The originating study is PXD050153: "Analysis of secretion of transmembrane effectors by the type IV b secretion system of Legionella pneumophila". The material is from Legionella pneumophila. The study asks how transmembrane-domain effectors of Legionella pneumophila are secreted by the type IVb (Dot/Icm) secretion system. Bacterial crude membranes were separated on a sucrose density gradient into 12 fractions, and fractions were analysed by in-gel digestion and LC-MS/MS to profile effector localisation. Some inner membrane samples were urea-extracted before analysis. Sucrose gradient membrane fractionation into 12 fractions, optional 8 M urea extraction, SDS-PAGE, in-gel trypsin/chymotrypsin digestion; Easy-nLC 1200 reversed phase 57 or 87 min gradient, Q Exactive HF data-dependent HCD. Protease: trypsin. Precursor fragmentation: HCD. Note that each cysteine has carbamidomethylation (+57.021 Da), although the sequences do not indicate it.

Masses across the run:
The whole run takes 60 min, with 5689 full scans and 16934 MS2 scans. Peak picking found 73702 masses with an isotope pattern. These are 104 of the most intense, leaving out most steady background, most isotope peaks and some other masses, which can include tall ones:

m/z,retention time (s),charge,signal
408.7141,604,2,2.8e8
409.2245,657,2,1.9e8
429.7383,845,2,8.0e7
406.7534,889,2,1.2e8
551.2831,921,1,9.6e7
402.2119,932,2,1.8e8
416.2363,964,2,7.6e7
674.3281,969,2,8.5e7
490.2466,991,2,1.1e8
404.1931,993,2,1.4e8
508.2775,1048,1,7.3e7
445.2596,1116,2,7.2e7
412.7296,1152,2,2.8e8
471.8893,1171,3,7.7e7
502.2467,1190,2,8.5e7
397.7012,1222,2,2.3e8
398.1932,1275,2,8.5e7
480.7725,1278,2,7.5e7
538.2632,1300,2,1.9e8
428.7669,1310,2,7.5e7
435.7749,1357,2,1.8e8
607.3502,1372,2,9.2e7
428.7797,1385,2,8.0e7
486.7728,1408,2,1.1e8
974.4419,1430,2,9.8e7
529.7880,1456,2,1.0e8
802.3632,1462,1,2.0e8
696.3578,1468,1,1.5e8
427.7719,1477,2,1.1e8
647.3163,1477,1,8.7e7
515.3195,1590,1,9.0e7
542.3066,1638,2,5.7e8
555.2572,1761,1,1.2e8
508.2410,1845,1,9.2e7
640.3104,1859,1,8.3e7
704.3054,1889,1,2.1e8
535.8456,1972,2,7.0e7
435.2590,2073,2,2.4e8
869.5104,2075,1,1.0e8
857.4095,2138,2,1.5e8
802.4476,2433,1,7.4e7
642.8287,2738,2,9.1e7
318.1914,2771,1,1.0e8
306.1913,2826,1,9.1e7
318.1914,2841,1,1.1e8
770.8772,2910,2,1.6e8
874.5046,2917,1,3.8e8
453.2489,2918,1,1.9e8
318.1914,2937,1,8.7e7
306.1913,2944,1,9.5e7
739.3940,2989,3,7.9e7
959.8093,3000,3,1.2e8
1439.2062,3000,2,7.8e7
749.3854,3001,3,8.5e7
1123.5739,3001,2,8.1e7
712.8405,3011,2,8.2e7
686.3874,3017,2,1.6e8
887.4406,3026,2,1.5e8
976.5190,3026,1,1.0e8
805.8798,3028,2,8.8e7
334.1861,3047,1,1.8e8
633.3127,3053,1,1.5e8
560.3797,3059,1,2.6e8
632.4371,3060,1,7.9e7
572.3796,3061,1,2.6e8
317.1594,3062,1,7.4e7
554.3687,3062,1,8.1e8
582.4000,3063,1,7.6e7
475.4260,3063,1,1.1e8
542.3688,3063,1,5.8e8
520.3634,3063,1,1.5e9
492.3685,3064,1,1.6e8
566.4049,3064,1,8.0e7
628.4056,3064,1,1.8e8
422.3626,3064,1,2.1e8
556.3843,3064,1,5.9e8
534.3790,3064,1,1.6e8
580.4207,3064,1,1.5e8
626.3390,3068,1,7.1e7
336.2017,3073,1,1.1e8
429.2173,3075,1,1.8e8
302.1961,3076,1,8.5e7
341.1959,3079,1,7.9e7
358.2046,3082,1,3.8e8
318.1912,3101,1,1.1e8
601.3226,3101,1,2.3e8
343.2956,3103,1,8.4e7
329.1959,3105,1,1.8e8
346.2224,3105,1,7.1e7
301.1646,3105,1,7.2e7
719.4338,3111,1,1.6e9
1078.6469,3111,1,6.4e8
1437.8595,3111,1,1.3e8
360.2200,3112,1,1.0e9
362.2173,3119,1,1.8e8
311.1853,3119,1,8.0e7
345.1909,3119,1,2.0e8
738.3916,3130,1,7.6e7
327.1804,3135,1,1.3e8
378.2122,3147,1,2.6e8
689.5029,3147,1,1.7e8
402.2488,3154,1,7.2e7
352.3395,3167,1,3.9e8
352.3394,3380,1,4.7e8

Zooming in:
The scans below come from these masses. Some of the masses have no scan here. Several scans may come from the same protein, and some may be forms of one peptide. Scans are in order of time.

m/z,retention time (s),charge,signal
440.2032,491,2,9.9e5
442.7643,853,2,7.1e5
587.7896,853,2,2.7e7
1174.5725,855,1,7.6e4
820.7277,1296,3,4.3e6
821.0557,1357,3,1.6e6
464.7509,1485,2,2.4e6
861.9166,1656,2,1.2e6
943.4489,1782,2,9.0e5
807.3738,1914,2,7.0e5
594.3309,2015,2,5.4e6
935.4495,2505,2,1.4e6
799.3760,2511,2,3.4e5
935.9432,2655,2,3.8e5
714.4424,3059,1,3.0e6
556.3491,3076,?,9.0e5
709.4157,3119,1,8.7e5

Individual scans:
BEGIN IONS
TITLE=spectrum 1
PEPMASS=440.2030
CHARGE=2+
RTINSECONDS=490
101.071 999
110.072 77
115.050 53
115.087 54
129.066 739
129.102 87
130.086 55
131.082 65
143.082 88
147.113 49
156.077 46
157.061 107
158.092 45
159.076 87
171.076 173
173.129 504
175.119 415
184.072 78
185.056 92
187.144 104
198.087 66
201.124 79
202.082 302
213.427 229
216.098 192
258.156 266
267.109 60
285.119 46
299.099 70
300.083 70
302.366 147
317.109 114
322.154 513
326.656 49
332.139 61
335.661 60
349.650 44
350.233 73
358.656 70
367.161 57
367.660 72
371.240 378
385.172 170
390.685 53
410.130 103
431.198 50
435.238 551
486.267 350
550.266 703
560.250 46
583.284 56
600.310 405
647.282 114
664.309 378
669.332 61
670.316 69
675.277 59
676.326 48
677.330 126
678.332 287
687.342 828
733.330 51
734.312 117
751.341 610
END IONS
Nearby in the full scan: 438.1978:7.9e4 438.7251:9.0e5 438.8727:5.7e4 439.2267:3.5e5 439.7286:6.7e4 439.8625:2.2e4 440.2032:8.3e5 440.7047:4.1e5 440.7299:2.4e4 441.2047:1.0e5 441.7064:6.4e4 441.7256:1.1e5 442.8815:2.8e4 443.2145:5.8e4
Interpreted peaks: y1 = 175.119; y2 = 322.154; y3 = 435.238; y4 = 550.266; y5 = 664.309; y6 = 751.341; b2 = 129.066; b3 = 216.098; y1-NH3 = 158.092; y2-CH4SO = 258.156; y3-CH4SO = 371.240; y4-CH4SO = 486.267; y5-CH4SO = 600.310; y5-NH3 = 647.282; y6-CH4SO = 687.342; y6-H2O = 733.330; y6-NH3 = 734.312; y6-NH3^2 = 367.660; b3-H2O = 198.087; a2 = 101.071; prec-H2O^2 = 431.198; internal AS-CO = 131.082; internal AS = 159.076; internal SN-H2O = 184.072; internal SN = 202.082; internal SND-H2O = 299.099; internal SND = 317.109
Peptide: GASNDIM[Oxidation]R
Match confidence: high, 99%

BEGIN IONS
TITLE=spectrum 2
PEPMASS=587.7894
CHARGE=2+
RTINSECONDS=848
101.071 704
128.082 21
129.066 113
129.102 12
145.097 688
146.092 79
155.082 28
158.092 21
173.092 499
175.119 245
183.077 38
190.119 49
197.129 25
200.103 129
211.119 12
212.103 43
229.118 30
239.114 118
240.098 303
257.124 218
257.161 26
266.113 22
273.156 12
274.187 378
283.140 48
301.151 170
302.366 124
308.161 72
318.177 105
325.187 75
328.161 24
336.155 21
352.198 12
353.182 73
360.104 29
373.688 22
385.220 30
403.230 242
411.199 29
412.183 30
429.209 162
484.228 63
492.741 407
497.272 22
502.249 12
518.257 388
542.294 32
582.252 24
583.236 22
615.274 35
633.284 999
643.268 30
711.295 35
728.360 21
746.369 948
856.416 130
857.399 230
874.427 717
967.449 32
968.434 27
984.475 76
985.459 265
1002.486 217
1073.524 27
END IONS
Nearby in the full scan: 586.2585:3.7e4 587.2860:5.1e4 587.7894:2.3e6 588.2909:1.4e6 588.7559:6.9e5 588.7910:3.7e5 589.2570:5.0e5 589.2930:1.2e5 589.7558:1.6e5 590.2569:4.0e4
Interpreted peaks: y1 = 175.119; y2 = 274.187; y3 = 403.230; y4 = 518.257; y5 = 633.284; y6 = 746.369; y6^2 = 373.688; y7 = 874.427; y8 = 1002.486; y9 = 1073.524; b2 = 173.092; b3 = 301.151; b4 = 429.209; b5 = 542.294; y1-NH3 = 158.092; y2-NH3 = 257.161; y3-H2O = 385.220; y5-H2O = 615.274; y6-H2O = 728.360; y7-H2O = 856.416; y7-NH3 = 857.399; y8-H2O = 984.475; y8-NH3 = 985.459; y8-H2O^2 = 492.741; b2-H2O = 155.082; b3-H2O = 283.140; b4-H2O = 411.199; b4-NH3 = 412.183; a2 = 145.097; a3 = 273.156; internal AQ = 200.103; internal ID = 229.118; internal QQ = 257.124; internal AQQ = 328.161; internal DDE = 360.104; Q immonium = 101.071
Peptide: TAQQIDDEVR
Match confidence: high, 99%

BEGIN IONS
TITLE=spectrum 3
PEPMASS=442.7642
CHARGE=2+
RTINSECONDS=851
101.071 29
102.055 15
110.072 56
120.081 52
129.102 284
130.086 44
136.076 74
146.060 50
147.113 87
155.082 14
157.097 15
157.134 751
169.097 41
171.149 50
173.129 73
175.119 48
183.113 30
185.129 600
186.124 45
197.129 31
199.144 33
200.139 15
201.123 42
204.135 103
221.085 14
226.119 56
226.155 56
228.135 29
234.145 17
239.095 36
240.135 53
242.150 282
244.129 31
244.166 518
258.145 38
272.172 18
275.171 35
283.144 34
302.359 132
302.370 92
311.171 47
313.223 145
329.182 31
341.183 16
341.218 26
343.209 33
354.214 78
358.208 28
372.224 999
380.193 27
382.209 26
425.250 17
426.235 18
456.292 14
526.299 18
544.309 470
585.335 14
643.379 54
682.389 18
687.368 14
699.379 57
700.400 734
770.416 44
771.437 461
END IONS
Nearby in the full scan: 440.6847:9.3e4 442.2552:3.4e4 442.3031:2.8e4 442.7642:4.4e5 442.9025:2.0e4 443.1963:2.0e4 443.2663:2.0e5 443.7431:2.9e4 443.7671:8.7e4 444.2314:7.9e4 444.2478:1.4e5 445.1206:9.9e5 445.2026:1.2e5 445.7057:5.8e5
Interpreted peaks: y1 = 147.113; y2 = 204.135; y3 = 275.171; y4 = 372.224; y6 = 544.309; y7 = 643.379; y8 = 700.400; y9 = 771.437; b2 = 185.129; b3 = 242.150; b4 = 341.218; y1-H2O = 129.102; y1-NH3 = 130.086; y2-H2O = 186.124; y3-NH3 = 258.145; y4-H2O = 354.214; y5-NH3 = 426.235; y6-H2O = 526.299; y8-H2O = 682.389; a2 = 157.134; a4 = 313.223; internal GV = 157.097; internal AP = 169.097; internal VT-CO = 173.129; internal VT-H2O = 183.113; internal VT = 201.123; internal PAG = 226.119; internal AGV = 228.135; internal APA = 240.135; internal AGVT = 329.182; internal TAPA = 341.183
Peptide: IAGVTAPAGK
Match confidence: high, 99%

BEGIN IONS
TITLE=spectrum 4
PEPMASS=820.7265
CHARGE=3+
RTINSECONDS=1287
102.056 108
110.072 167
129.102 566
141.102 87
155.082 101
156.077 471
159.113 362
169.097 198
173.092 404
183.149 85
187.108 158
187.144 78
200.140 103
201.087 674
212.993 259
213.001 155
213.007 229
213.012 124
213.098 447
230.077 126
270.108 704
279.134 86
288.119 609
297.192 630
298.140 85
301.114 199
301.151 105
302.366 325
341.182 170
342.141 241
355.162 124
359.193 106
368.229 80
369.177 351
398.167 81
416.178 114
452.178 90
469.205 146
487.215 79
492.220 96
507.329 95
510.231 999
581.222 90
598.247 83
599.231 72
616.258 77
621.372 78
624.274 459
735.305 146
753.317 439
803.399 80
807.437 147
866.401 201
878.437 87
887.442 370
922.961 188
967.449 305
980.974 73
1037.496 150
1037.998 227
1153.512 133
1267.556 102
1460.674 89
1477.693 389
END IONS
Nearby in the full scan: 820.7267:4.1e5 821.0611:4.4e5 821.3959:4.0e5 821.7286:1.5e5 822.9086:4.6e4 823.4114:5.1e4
Interpreted peaks: y1 = 156.077; y2 = 213.098; y3 = 342.141; y5 = 510.231; y6 = 624.274; y7 = 753.317; y8 = 866.401; y9 = 967.449; y11 = 1153.512; y12 = 1267.556; y14 = 1477.693; y15^2 = 803.399; y17^2 = 887.442; y18^2 = 922.961; y20^2 = 1037.496; b2 = 201.087; b3 = 288.119; b6 = 616.258; y5-H2O = 492.220; y7-H2O = 735.305; y14-NH3 = 1460.674; y17-H2O^2 = 878.437; b3-H2O = 270.108; b4-H2O = 369.177; b6-H2O = 598.247; b6-NH3 = 599.231; a2 = 173.092; internal AP-CO = 141.102; internal SV-CO = 159.113; internal AP = 169.097; internal SV = 187.108; internal AK = 200.140; internal ND = 230.077; internal PAK = 297.192; internal PAE = 298.140; internal NDA = 301.114; internal SVN = 301.151; internal DAPA = 355.162; internal APAK = 368.229; internal NDAP = 398.167; internal SVND = 416.178; internal PAKPI = 507.329; internal PAKPIN = 621.372; E immonium = 102.056; H immonium = 110.072; y20^2 iso1 = 1037.998
Peptide: AESVNDAPAKPINGETIENPAEGH
Match confidence: high, 99%

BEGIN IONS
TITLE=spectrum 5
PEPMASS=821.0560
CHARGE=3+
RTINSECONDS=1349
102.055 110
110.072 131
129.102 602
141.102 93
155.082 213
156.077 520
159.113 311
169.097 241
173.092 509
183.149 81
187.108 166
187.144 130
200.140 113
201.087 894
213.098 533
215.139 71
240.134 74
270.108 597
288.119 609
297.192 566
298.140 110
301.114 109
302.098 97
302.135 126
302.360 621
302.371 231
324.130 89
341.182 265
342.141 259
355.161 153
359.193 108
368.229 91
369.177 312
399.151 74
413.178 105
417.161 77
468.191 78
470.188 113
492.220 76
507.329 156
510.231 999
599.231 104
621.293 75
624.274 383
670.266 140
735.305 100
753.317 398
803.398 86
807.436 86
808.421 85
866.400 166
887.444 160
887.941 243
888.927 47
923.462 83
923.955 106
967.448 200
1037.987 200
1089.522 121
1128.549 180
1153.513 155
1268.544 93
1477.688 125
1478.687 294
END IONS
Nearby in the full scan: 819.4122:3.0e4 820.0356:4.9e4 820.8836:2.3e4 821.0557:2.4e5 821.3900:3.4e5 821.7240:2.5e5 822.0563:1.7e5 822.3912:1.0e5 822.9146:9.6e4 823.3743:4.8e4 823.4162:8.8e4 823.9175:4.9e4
Against scan 4, this peptide measures about 0.99 Da heavier. Shared peaks include scan 4's y2, y3, y5, y6, y7, y8, y9 and y11. Moved by the same mass, divided by the ion's charge: that scan's y12 to 1268.544, y14 to 1478.687, y17^2 to 887.941, y18^2 to 923.462, y20^2 to 1037.987.
Interpreted peaks: y1 = 156.077; y2 = 213.098; y3 = 342.141; y4 = 413.178; y5 = 510.231; y6 = 624.274; y7 = 753.317; y8 = 866.400; y9 = 967.448; y11 = 1153.513; y12 = 1268.544; y14 = 1478.687; y17^2 = 887.941; y18^2 = 923.462; y20^2 = 1037.987; b2 = 201.087; b3 = 288.119; y3-H2O = 324.130; y5-H2O = 492.220; y7-H2O = 735.305; b3-H2O = 270.108; b4-H2O = 369.177; b6-NH3 = 599.231; b7-NH3 = 670.266; b15-NH3 = 1477.688; a2 = 173.092; internal AP-CO = 141.102; internal SV-CO = 159.113; internal AP = 169.097; internal SV = 187.108; internal TI-CO = 187.144; internal AK = 200.140; internal TI = 215.139; internal APA = 240.134; internal PAK = 297.192; internal PAE = 298.140; internal NDA = 301.114; internal N[Deamidated]GE = 302.098; internal DAPA = 355.161; internal APAK = 368.229; internal PAKPI = 507.329; E immonium = 102.055; H immonium = 110.072
Peptide: AESVNDAPAKPIN[Deamidated]GETIENPAEGH
Match confidence: medium, 70%
Could also be: AESVN[Deamidated]DAPAKPINGETIENPAEGH (very low, 25%)

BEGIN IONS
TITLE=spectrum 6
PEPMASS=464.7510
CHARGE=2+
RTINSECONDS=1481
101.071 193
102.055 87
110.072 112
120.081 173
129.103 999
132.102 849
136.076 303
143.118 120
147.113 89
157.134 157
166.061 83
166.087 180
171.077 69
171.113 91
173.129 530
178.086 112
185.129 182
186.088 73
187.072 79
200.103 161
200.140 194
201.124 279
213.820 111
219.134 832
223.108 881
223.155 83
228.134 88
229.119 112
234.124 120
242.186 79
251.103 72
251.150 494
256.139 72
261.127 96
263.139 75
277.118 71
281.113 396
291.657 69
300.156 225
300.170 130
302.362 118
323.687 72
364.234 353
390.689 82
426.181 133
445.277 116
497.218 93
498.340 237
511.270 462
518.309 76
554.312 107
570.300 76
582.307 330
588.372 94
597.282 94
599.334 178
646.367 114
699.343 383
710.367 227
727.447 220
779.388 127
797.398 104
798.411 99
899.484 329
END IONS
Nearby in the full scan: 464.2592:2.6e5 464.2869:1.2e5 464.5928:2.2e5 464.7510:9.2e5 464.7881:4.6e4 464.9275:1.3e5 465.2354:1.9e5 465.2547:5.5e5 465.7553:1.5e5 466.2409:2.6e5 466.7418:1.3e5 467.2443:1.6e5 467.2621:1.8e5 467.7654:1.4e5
Interpreted peaks: y1 = 132.102; y2 = 219.134; b2 = 251.150; b3 = 364.234; b4 = 511.270; b4^2 = 256.139; b5 = 582.307; b5^2 = 291.657; b6 = 710.367; b7 = 797.398; y2-H2O = 201.124; b5-CH4SO = 518.309; b6-CH4SO = 646.367; b7-H2O = 779.388; b7-NH3^2 = 390.689; a2 = 223.155; a5 = 554.312; Q immonium = 101.071; H immonium = 110.072
Peptide: LHLM[Oxidation]AQSL
Match confidence: high, 99%

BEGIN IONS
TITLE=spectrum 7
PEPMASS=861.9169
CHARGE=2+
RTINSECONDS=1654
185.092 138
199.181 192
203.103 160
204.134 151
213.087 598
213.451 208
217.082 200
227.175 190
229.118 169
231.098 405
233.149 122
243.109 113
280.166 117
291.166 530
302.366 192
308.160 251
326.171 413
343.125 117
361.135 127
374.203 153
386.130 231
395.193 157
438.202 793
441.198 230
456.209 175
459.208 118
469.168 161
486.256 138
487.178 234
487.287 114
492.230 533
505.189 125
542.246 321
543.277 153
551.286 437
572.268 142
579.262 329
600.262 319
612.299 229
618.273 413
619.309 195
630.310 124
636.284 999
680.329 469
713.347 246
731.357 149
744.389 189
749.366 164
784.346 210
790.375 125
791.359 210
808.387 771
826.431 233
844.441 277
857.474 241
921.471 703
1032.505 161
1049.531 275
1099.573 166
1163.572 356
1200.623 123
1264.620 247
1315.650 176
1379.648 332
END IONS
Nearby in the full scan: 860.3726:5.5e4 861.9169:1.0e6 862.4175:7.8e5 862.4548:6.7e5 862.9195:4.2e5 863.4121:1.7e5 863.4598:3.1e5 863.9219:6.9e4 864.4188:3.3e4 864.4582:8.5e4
Interpreted peaks: y2 = 204.134; y3 = 291.166; y4 = 438.202; y5 = 551.286; y6 = 680.329; y7 = 808.387; y8 = 921.471; y9 = 1049.531; y10 = 1163.572; y11 = 1264.620; y12 = 1379.648; b2 = 231.098; b4 = 459.208; y4-CH4SO = 374.203; y5-CH4SO = 487.287; y7-CH4SO = 744.389; y7-H2O = 790.375; y7-NH3 = 791.359; y8-CH4SO = 857.474; y9-NH3 = 1032.505; y10-CH4SO = 1099.573; y11-CH4SO = 1200.623; y12-CH4SO = 1315.650; b2-H2O = 213.087; b3-H2O = 326.171; b4-H2O = 441.198; b5-H2O = 542.246; b7-H2O = 784.346; a2 = 203.103; internal DT = 217.082; internal ID = 229.118; internal NQ = 243.109
Peptide: ETIDTNQIQEIM[Oxidation]SGK
Match confidence: high, 99%

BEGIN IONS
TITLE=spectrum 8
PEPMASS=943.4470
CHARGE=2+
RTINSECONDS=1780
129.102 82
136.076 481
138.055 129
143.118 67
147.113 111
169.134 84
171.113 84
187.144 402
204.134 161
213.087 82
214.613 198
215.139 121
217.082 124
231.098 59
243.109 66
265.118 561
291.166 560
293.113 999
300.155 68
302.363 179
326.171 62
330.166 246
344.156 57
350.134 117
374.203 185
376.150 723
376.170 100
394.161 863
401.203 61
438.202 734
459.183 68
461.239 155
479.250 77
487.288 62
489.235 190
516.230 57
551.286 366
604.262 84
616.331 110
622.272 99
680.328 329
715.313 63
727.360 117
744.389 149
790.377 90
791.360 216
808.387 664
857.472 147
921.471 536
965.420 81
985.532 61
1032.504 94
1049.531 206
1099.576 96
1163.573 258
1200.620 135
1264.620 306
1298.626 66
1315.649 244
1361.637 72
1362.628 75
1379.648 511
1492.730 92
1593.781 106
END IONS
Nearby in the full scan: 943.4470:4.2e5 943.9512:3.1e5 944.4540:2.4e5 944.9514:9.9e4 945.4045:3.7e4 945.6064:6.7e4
Relative to scan 7, the neutral mass is about 163.06 Da heavier. Recurring here: scan 7's y5, y6, y7, y8, y9, y10, y11 and y12. Shifted by that mass: that scan's b2 to 394.161 (b3 here), b4 to 622.272 (b5 here).
Interpreted peaks: y1 = 147.113; y2 = 204.134; y3 = 291.166; y4 = 438.202; y5 = 551.286; y6 = 680.328; y7 = 808.387; y8 = 921.471; y8^2 = 461.239; y9 = 1049.531; y10 = 1163.573; y11 = 1264.620; y12 = 1379.648; y13 = 1492.730; y14 = 1593.781; b2 = 293.113; b3 = 394.161; b5 = 622.272; b8 = 965.420; y1-H2O = 129.102; y4-CH4SO = 374.203; y5-CH4SO = 487.288; y6-CH4SO = 616.331; y7-CH4SO = 744.389; y7-H2O = 790.377; y7-NH3 = 791.360; y8-CH4SO = 857.472; y9-CH4SO = 985.532; y9-NH3 = 1032.504; y10-CH4SO = 1099.576; y11-CH4SO = 1200.620; y12-CH4SO = 1315.649; y12-H2O = 1361.637; y12-NH3 = 1362.628; b3-H2O = 376.150; b4-H2O = 489.235; b5-H2O = 604.262; a2 = 265.118; internal TI-CO = 187.144; internal ET-H2O = 213.087; internal TI = 215.139; internal DT = 217.082; internal ET = 231.098; internal NQ = 243.109; internal TID = 330.166; internal TNQ = 344.156; internal DTNQ = 459.183; Y immonium = 136.076
Peptide: YETIDTNQIQEIM[Oxidation]SGK
Match confidence: high, 99%

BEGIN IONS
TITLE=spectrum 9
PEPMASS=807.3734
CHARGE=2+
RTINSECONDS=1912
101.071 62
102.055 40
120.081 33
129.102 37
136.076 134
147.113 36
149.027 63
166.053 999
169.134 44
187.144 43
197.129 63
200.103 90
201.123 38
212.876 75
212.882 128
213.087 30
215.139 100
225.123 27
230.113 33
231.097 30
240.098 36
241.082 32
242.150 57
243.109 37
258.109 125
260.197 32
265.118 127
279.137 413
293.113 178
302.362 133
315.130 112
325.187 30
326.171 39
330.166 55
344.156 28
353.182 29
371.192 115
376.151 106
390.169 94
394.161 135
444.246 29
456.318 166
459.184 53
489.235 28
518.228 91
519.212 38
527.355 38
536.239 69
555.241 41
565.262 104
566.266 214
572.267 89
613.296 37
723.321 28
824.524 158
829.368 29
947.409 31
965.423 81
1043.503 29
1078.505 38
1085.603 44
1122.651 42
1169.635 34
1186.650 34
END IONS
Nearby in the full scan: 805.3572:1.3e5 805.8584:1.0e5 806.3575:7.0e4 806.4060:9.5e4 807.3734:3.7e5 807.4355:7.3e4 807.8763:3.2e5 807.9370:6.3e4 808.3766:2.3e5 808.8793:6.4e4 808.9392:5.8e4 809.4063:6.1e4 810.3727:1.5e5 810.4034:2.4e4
Against scan 8, this peptide measures about 272.15 Da lighter. Shared peaks include scan 8's b2, b3 and b8. Moved by the same mass: that scan's y4 to 166.053 (y1 here), y5 to 279.137 (y2 here), y7 to 536.239 (y4 here).
Interpreted peaks: y1 = 166.053; y2 = 279.137; y4 = 536.239; b2 = 293.113; b3 = 394.161; b6 = 723.321; b8 = 965.423; b9 = 1078.505; y2-CH4SO = 215.139; y3-H2O = 390.169; y4-H2O = 518.228; y4-NH3 = 519.212; y9-CH4SO = 1043.503; b3-H2O = 376.151; b4-H2O = 489.235; b8-H2O = 947.409; a2 = 265.118; internal ET-H2O = 213.087; internal QE-CO = 230.113; internal ET = 231.097; internal QE-H2O = 240.098; internal QI = 242.150; internal NQ = 243.109; internal QE = 258.109; internal TID = 330.166; internal TNQ = 344.156; internal IQE-H2O = 353.182; internal IQE = 371.192; internal DTNQ = 459.184; Q immonium = 101.071; E immonium = 102.055; Y immonium = 136.076
Peptide: YETIDTNQIQEIM[Oxidation]
Match confidence: high, 99%

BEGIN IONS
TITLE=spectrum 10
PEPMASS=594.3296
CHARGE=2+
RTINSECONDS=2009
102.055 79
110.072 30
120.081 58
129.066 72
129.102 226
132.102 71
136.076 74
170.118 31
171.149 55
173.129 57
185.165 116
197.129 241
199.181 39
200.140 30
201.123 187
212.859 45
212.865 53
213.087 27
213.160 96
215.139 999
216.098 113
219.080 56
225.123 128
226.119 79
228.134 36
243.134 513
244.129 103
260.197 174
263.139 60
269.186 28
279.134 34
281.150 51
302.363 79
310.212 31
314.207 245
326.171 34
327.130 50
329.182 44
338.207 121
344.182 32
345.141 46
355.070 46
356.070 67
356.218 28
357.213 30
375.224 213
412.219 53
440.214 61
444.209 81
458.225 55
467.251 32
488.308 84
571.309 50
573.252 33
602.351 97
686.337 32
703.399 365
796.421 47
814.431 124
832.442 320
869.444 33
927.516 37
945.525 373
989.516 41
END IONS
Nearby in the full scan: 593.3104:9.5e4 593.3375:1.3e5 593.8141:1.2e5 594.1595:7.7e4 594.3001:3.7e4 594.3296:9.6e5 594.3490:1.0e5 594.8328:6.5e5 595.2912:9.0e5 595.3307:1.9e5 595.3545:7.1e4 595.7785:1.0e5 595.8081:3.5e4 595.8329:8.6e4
Interpreted peaks: y1 = 132.102; y2 = 260.197; y3 = 375.224; y4 = 488.308; y5 = 602.351; y6 = 703.399; y7 = 832.442; y8 = 945.525; b2 = 243.134; b3 = 356.218; y3-H2O = 357.213; y7-H2O = 814.431; y8-H2O = 927.516; b2-H2O = 225.123; b3-H2O = 338.207; b4-H2O = 467.251; a1 = 102.055; a2 = 215.139; internal NI-CO = 200.140; internal TN = 216.098; internal NI = 228.134; internal DK = 244.129; internal LET-H2O = 326.171; internal ETN-H2O = 327.130; internal TNI = 329.182; internal LET = 344.182; internal ETN = 345.141; internal TNID = 444.209; internal LETN = 458.225
Peptide: EILETNIDKL
Match confidence: high, 99%

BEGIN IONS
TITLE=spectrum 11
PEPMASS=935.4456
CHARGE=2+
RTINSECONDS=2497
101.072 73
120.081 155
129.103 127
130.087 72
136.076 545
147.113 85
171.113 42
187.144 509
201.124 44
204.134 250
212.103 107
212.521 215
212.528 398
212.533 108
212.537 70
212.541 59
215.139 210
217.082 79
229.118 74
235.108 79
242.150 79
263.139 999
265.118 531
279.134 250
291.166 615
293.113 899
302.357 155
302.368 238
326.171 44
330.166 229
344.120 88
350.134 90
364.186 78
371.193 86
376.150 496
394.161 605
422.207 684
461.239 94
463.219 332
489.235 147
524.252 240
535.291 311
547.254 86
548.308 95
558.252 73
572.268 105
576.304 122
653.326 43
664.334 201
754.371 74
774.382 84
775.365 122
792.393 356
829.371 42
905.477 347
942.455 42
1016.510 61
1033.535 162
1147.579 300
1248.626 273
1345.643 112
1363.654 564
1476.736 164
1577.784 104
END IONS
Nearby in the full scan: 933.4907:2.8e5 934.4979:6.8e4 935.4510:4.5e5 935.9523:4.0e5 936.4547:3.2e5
Compared with scan 8, this peptide measures about 16.00 Da lighter. Recurring here: scan 8's b2, b3, y1, y2 and y3. Moved by the same mass: scan 8's y4 to 422.207, y5 to 535.291, y6 to 664.334, y7 to 792.393, y8 to 905.477.
Interpreted peaks: y1 = 147.113; y2 = 204.134; y3 = 291.166; y4 = 422.207; y5 = 535.291; y6 = 664.334; y7 = 792.393; y8 = 905.477; y9 = 1033.535; y10 = 1147.579; y11 = 1248.626; y12 = 1363.654; y13 = 1476.736; y14 = 1577.784; b2 = 293.113; b3 = 394.161; y1-H2O = 129.103; y1-NH3 = 130.087; y7-H2O = 774.382; y7-NH3 = 775.365; y9-NH3 = 1016.510; y12-H2O = 1345.643; b3-H2O = 376.150; b4-H2O = 489.235; a2 = 265.118; internal TI-CO = 187.144; internal ID-CO = 201.124; internal TI = 215.139; internal DT = 217.082; internal ID = 229.118; internal QI = 242.150; internal TID = 330.166; internal IQE = 371.193; Q immonium = 101.072; Y immonium = 136.076
Peptide: YETIDTNQIQEIMSGK
Match confidence: high, 99%

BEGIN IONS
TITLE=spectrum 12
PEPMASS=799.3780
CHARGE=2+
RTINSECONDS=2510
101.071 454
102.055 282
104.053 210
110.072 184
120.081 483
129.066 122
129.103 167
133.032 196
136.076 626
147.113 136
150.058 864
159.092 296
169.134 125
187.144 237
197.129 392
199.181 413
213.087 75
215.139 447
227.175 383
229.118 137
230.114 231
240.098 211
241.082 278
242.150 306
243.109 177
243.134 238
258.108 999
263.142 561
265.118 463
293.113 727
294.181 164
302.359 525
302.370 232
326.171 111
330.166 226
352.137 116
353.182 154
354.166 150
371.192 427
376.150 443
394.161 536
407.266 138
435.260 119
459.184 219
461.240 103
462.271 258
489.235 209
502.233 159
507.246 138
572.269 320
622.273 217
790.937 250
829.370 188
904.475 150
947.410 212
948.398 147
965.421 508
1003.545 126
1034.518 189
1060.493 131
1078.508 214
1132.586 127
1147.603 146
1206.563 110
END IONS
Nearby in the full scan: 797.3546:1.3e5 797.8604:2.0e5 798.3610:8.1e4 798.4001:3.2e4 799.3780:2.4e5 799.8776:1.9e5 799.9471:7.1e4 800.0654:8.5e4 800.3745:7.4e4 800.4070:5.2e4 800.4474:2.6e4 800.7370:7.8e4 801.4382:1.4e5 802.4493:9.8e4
Against scan 9, this peptide measures about 15.99 Da lighter. Recurring here: that scan's b2, b3, b8 and b9. Shifted by that mass: scan 9's y1 to 150.058, y2 to 263.142.
Interpreted peaks: y1 = 150.058; y2 = 263.142; b2 = 293.113; b3 = 394.161; b4 = 507.246; b5 = 622.273; b8 = 965.421; b9 = 1078.508; b10 = 1206.563; y4-H2O = 502.233; b3-H2O = 376.150; b4-H2O = 489.235; b8-H2O = 947.410; b8-NH3 = 948.398; b9-H2O = 1060.493; a2 = 265.118; internal TID = 330.166; internal IQE-H2O = 353.182; internal IQE = 371.192; internal DTNQ = 459.184; Q immonium = 101.071; E immonium = 102.055; M immonium = 104.053; Y immonium = 136.076
Peptide: YETIDTNQIQEIM
Match confidence: high, 99%

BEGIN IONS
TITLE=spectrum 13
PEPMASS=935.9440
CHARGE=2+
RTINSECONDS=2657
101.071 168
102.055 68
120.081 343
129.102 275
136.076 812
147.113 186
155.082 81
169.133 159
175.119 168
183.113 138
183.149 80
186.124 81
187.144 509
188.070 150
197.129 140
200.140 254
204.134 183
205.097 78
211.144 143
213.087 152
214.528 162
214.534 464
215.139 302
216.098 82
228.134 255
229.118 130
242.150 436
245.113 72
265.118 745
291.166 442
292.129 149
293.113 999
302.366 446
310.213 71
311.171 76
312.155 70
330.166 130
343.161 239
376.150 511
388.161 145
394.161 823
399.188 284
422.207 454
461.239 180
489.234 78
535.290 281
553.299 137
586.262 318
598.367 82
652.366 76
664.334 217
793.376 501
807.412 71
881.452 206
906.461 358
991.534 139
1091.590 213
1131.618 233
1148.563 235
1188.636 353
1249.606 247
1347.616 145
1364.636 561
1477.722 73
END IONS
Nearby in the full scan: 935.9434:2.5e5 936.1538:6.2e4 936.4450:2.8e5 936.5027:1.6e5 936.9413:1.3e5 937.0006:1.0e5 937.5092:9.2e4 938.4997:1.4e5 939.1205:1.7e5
Compared with scan 11, this peptide measures about 1.00 Da heavier. Recurring here: scan 11's b2, b3, y1, y2, y3, y4, y5 and y6. Shifted by that mass: scan 11's y7 to 793.376, y8 to 906.461, y10 to 1148.563, y11 to 1249.606, y12 to 1364.636.
Interpreted peaks: y1 = 147.113; y2 = 204.134; y3 = 291.166; y4 = 422.207; y5 = 535.290; y6 = 664.334; y7 = 793.376; y8 = 906.461; y10 = 1148.563; y11 = 1249.606; y12 = 1364.636; y13 = 1477.722; b2 = 293.113; b3 = 394.161; y1-H2O = 129.102; y2-H2O = 186.124; y12-NH3 = 1347.616; b3-H2O = 376.150; b4-H2O = 489.234; a2 = 265.118; internal TI-CO = 187.144; internal TI-H2O = 197.129; internal TI = 215.139; internal TN = 216.098; internal ID = 229.118; internal QI = 242.150; internal TID-H2O = 312.155; internal TID = 330.166; Q immonium = 101.071; E immonium = 102.055; Y immonium = 136.076
Peptide: YETIDTNQIQ[Deamidated]EIMSGK
Match confidence: high, 99%

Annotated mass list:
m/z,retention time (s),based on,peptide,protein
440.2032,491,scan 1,GASNDIM[Oxidation]R,ftsH
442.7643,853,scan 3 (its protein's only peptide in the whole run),IAGVTAPAGK,sucD (rests on one peptide)
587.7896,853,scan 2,TAQQIDDEVR,ftsH
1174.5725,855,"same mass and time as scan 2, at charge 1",TAQQIDDEVR,ftsH
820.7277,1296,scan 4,AESVNDAPAKPINGETIENPAEGH,ftsH
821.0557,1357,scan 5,AESVNDAPAKPIN[Deamidated]GETIENPAEGH (site uncertain),ftsH
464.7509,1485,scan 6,LHLM[Oxidation]AQSL,ftsH
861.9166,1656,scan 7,ETIDTNQIQEIM[Oxidation]SGK,ftsH
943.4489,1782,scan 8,YETIDTNQIQEIM[Oxidation]SGK,ftsH
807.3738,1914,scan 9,YETIDTNQIQEIM[Oxidation],ftsH
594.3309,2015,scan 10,EILETNIDKL,ftsH
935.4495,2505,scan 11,YETIDTNQIQEIMSGK,ftsH
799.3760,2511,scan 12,YETIDTNQIQEIM,ftsH
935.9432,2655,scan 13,YETIDTNQIQ[Deamidated]EIMSGK,ftsH
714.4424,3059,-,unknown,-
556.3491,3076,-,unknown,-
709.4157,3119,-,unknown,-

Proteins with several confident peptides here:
- Scans 1, 2, 4, 5, 6, 7, 8, 9, 10, 11, 12 and 13: 8 peptides of ATP-dependent zinc metalloprotease FtsH (ftsH, A0AAN5T7W4). These scans cover residues 492-499, 544-553, 565-581, 584-599 and 616-639 of its 639 residues.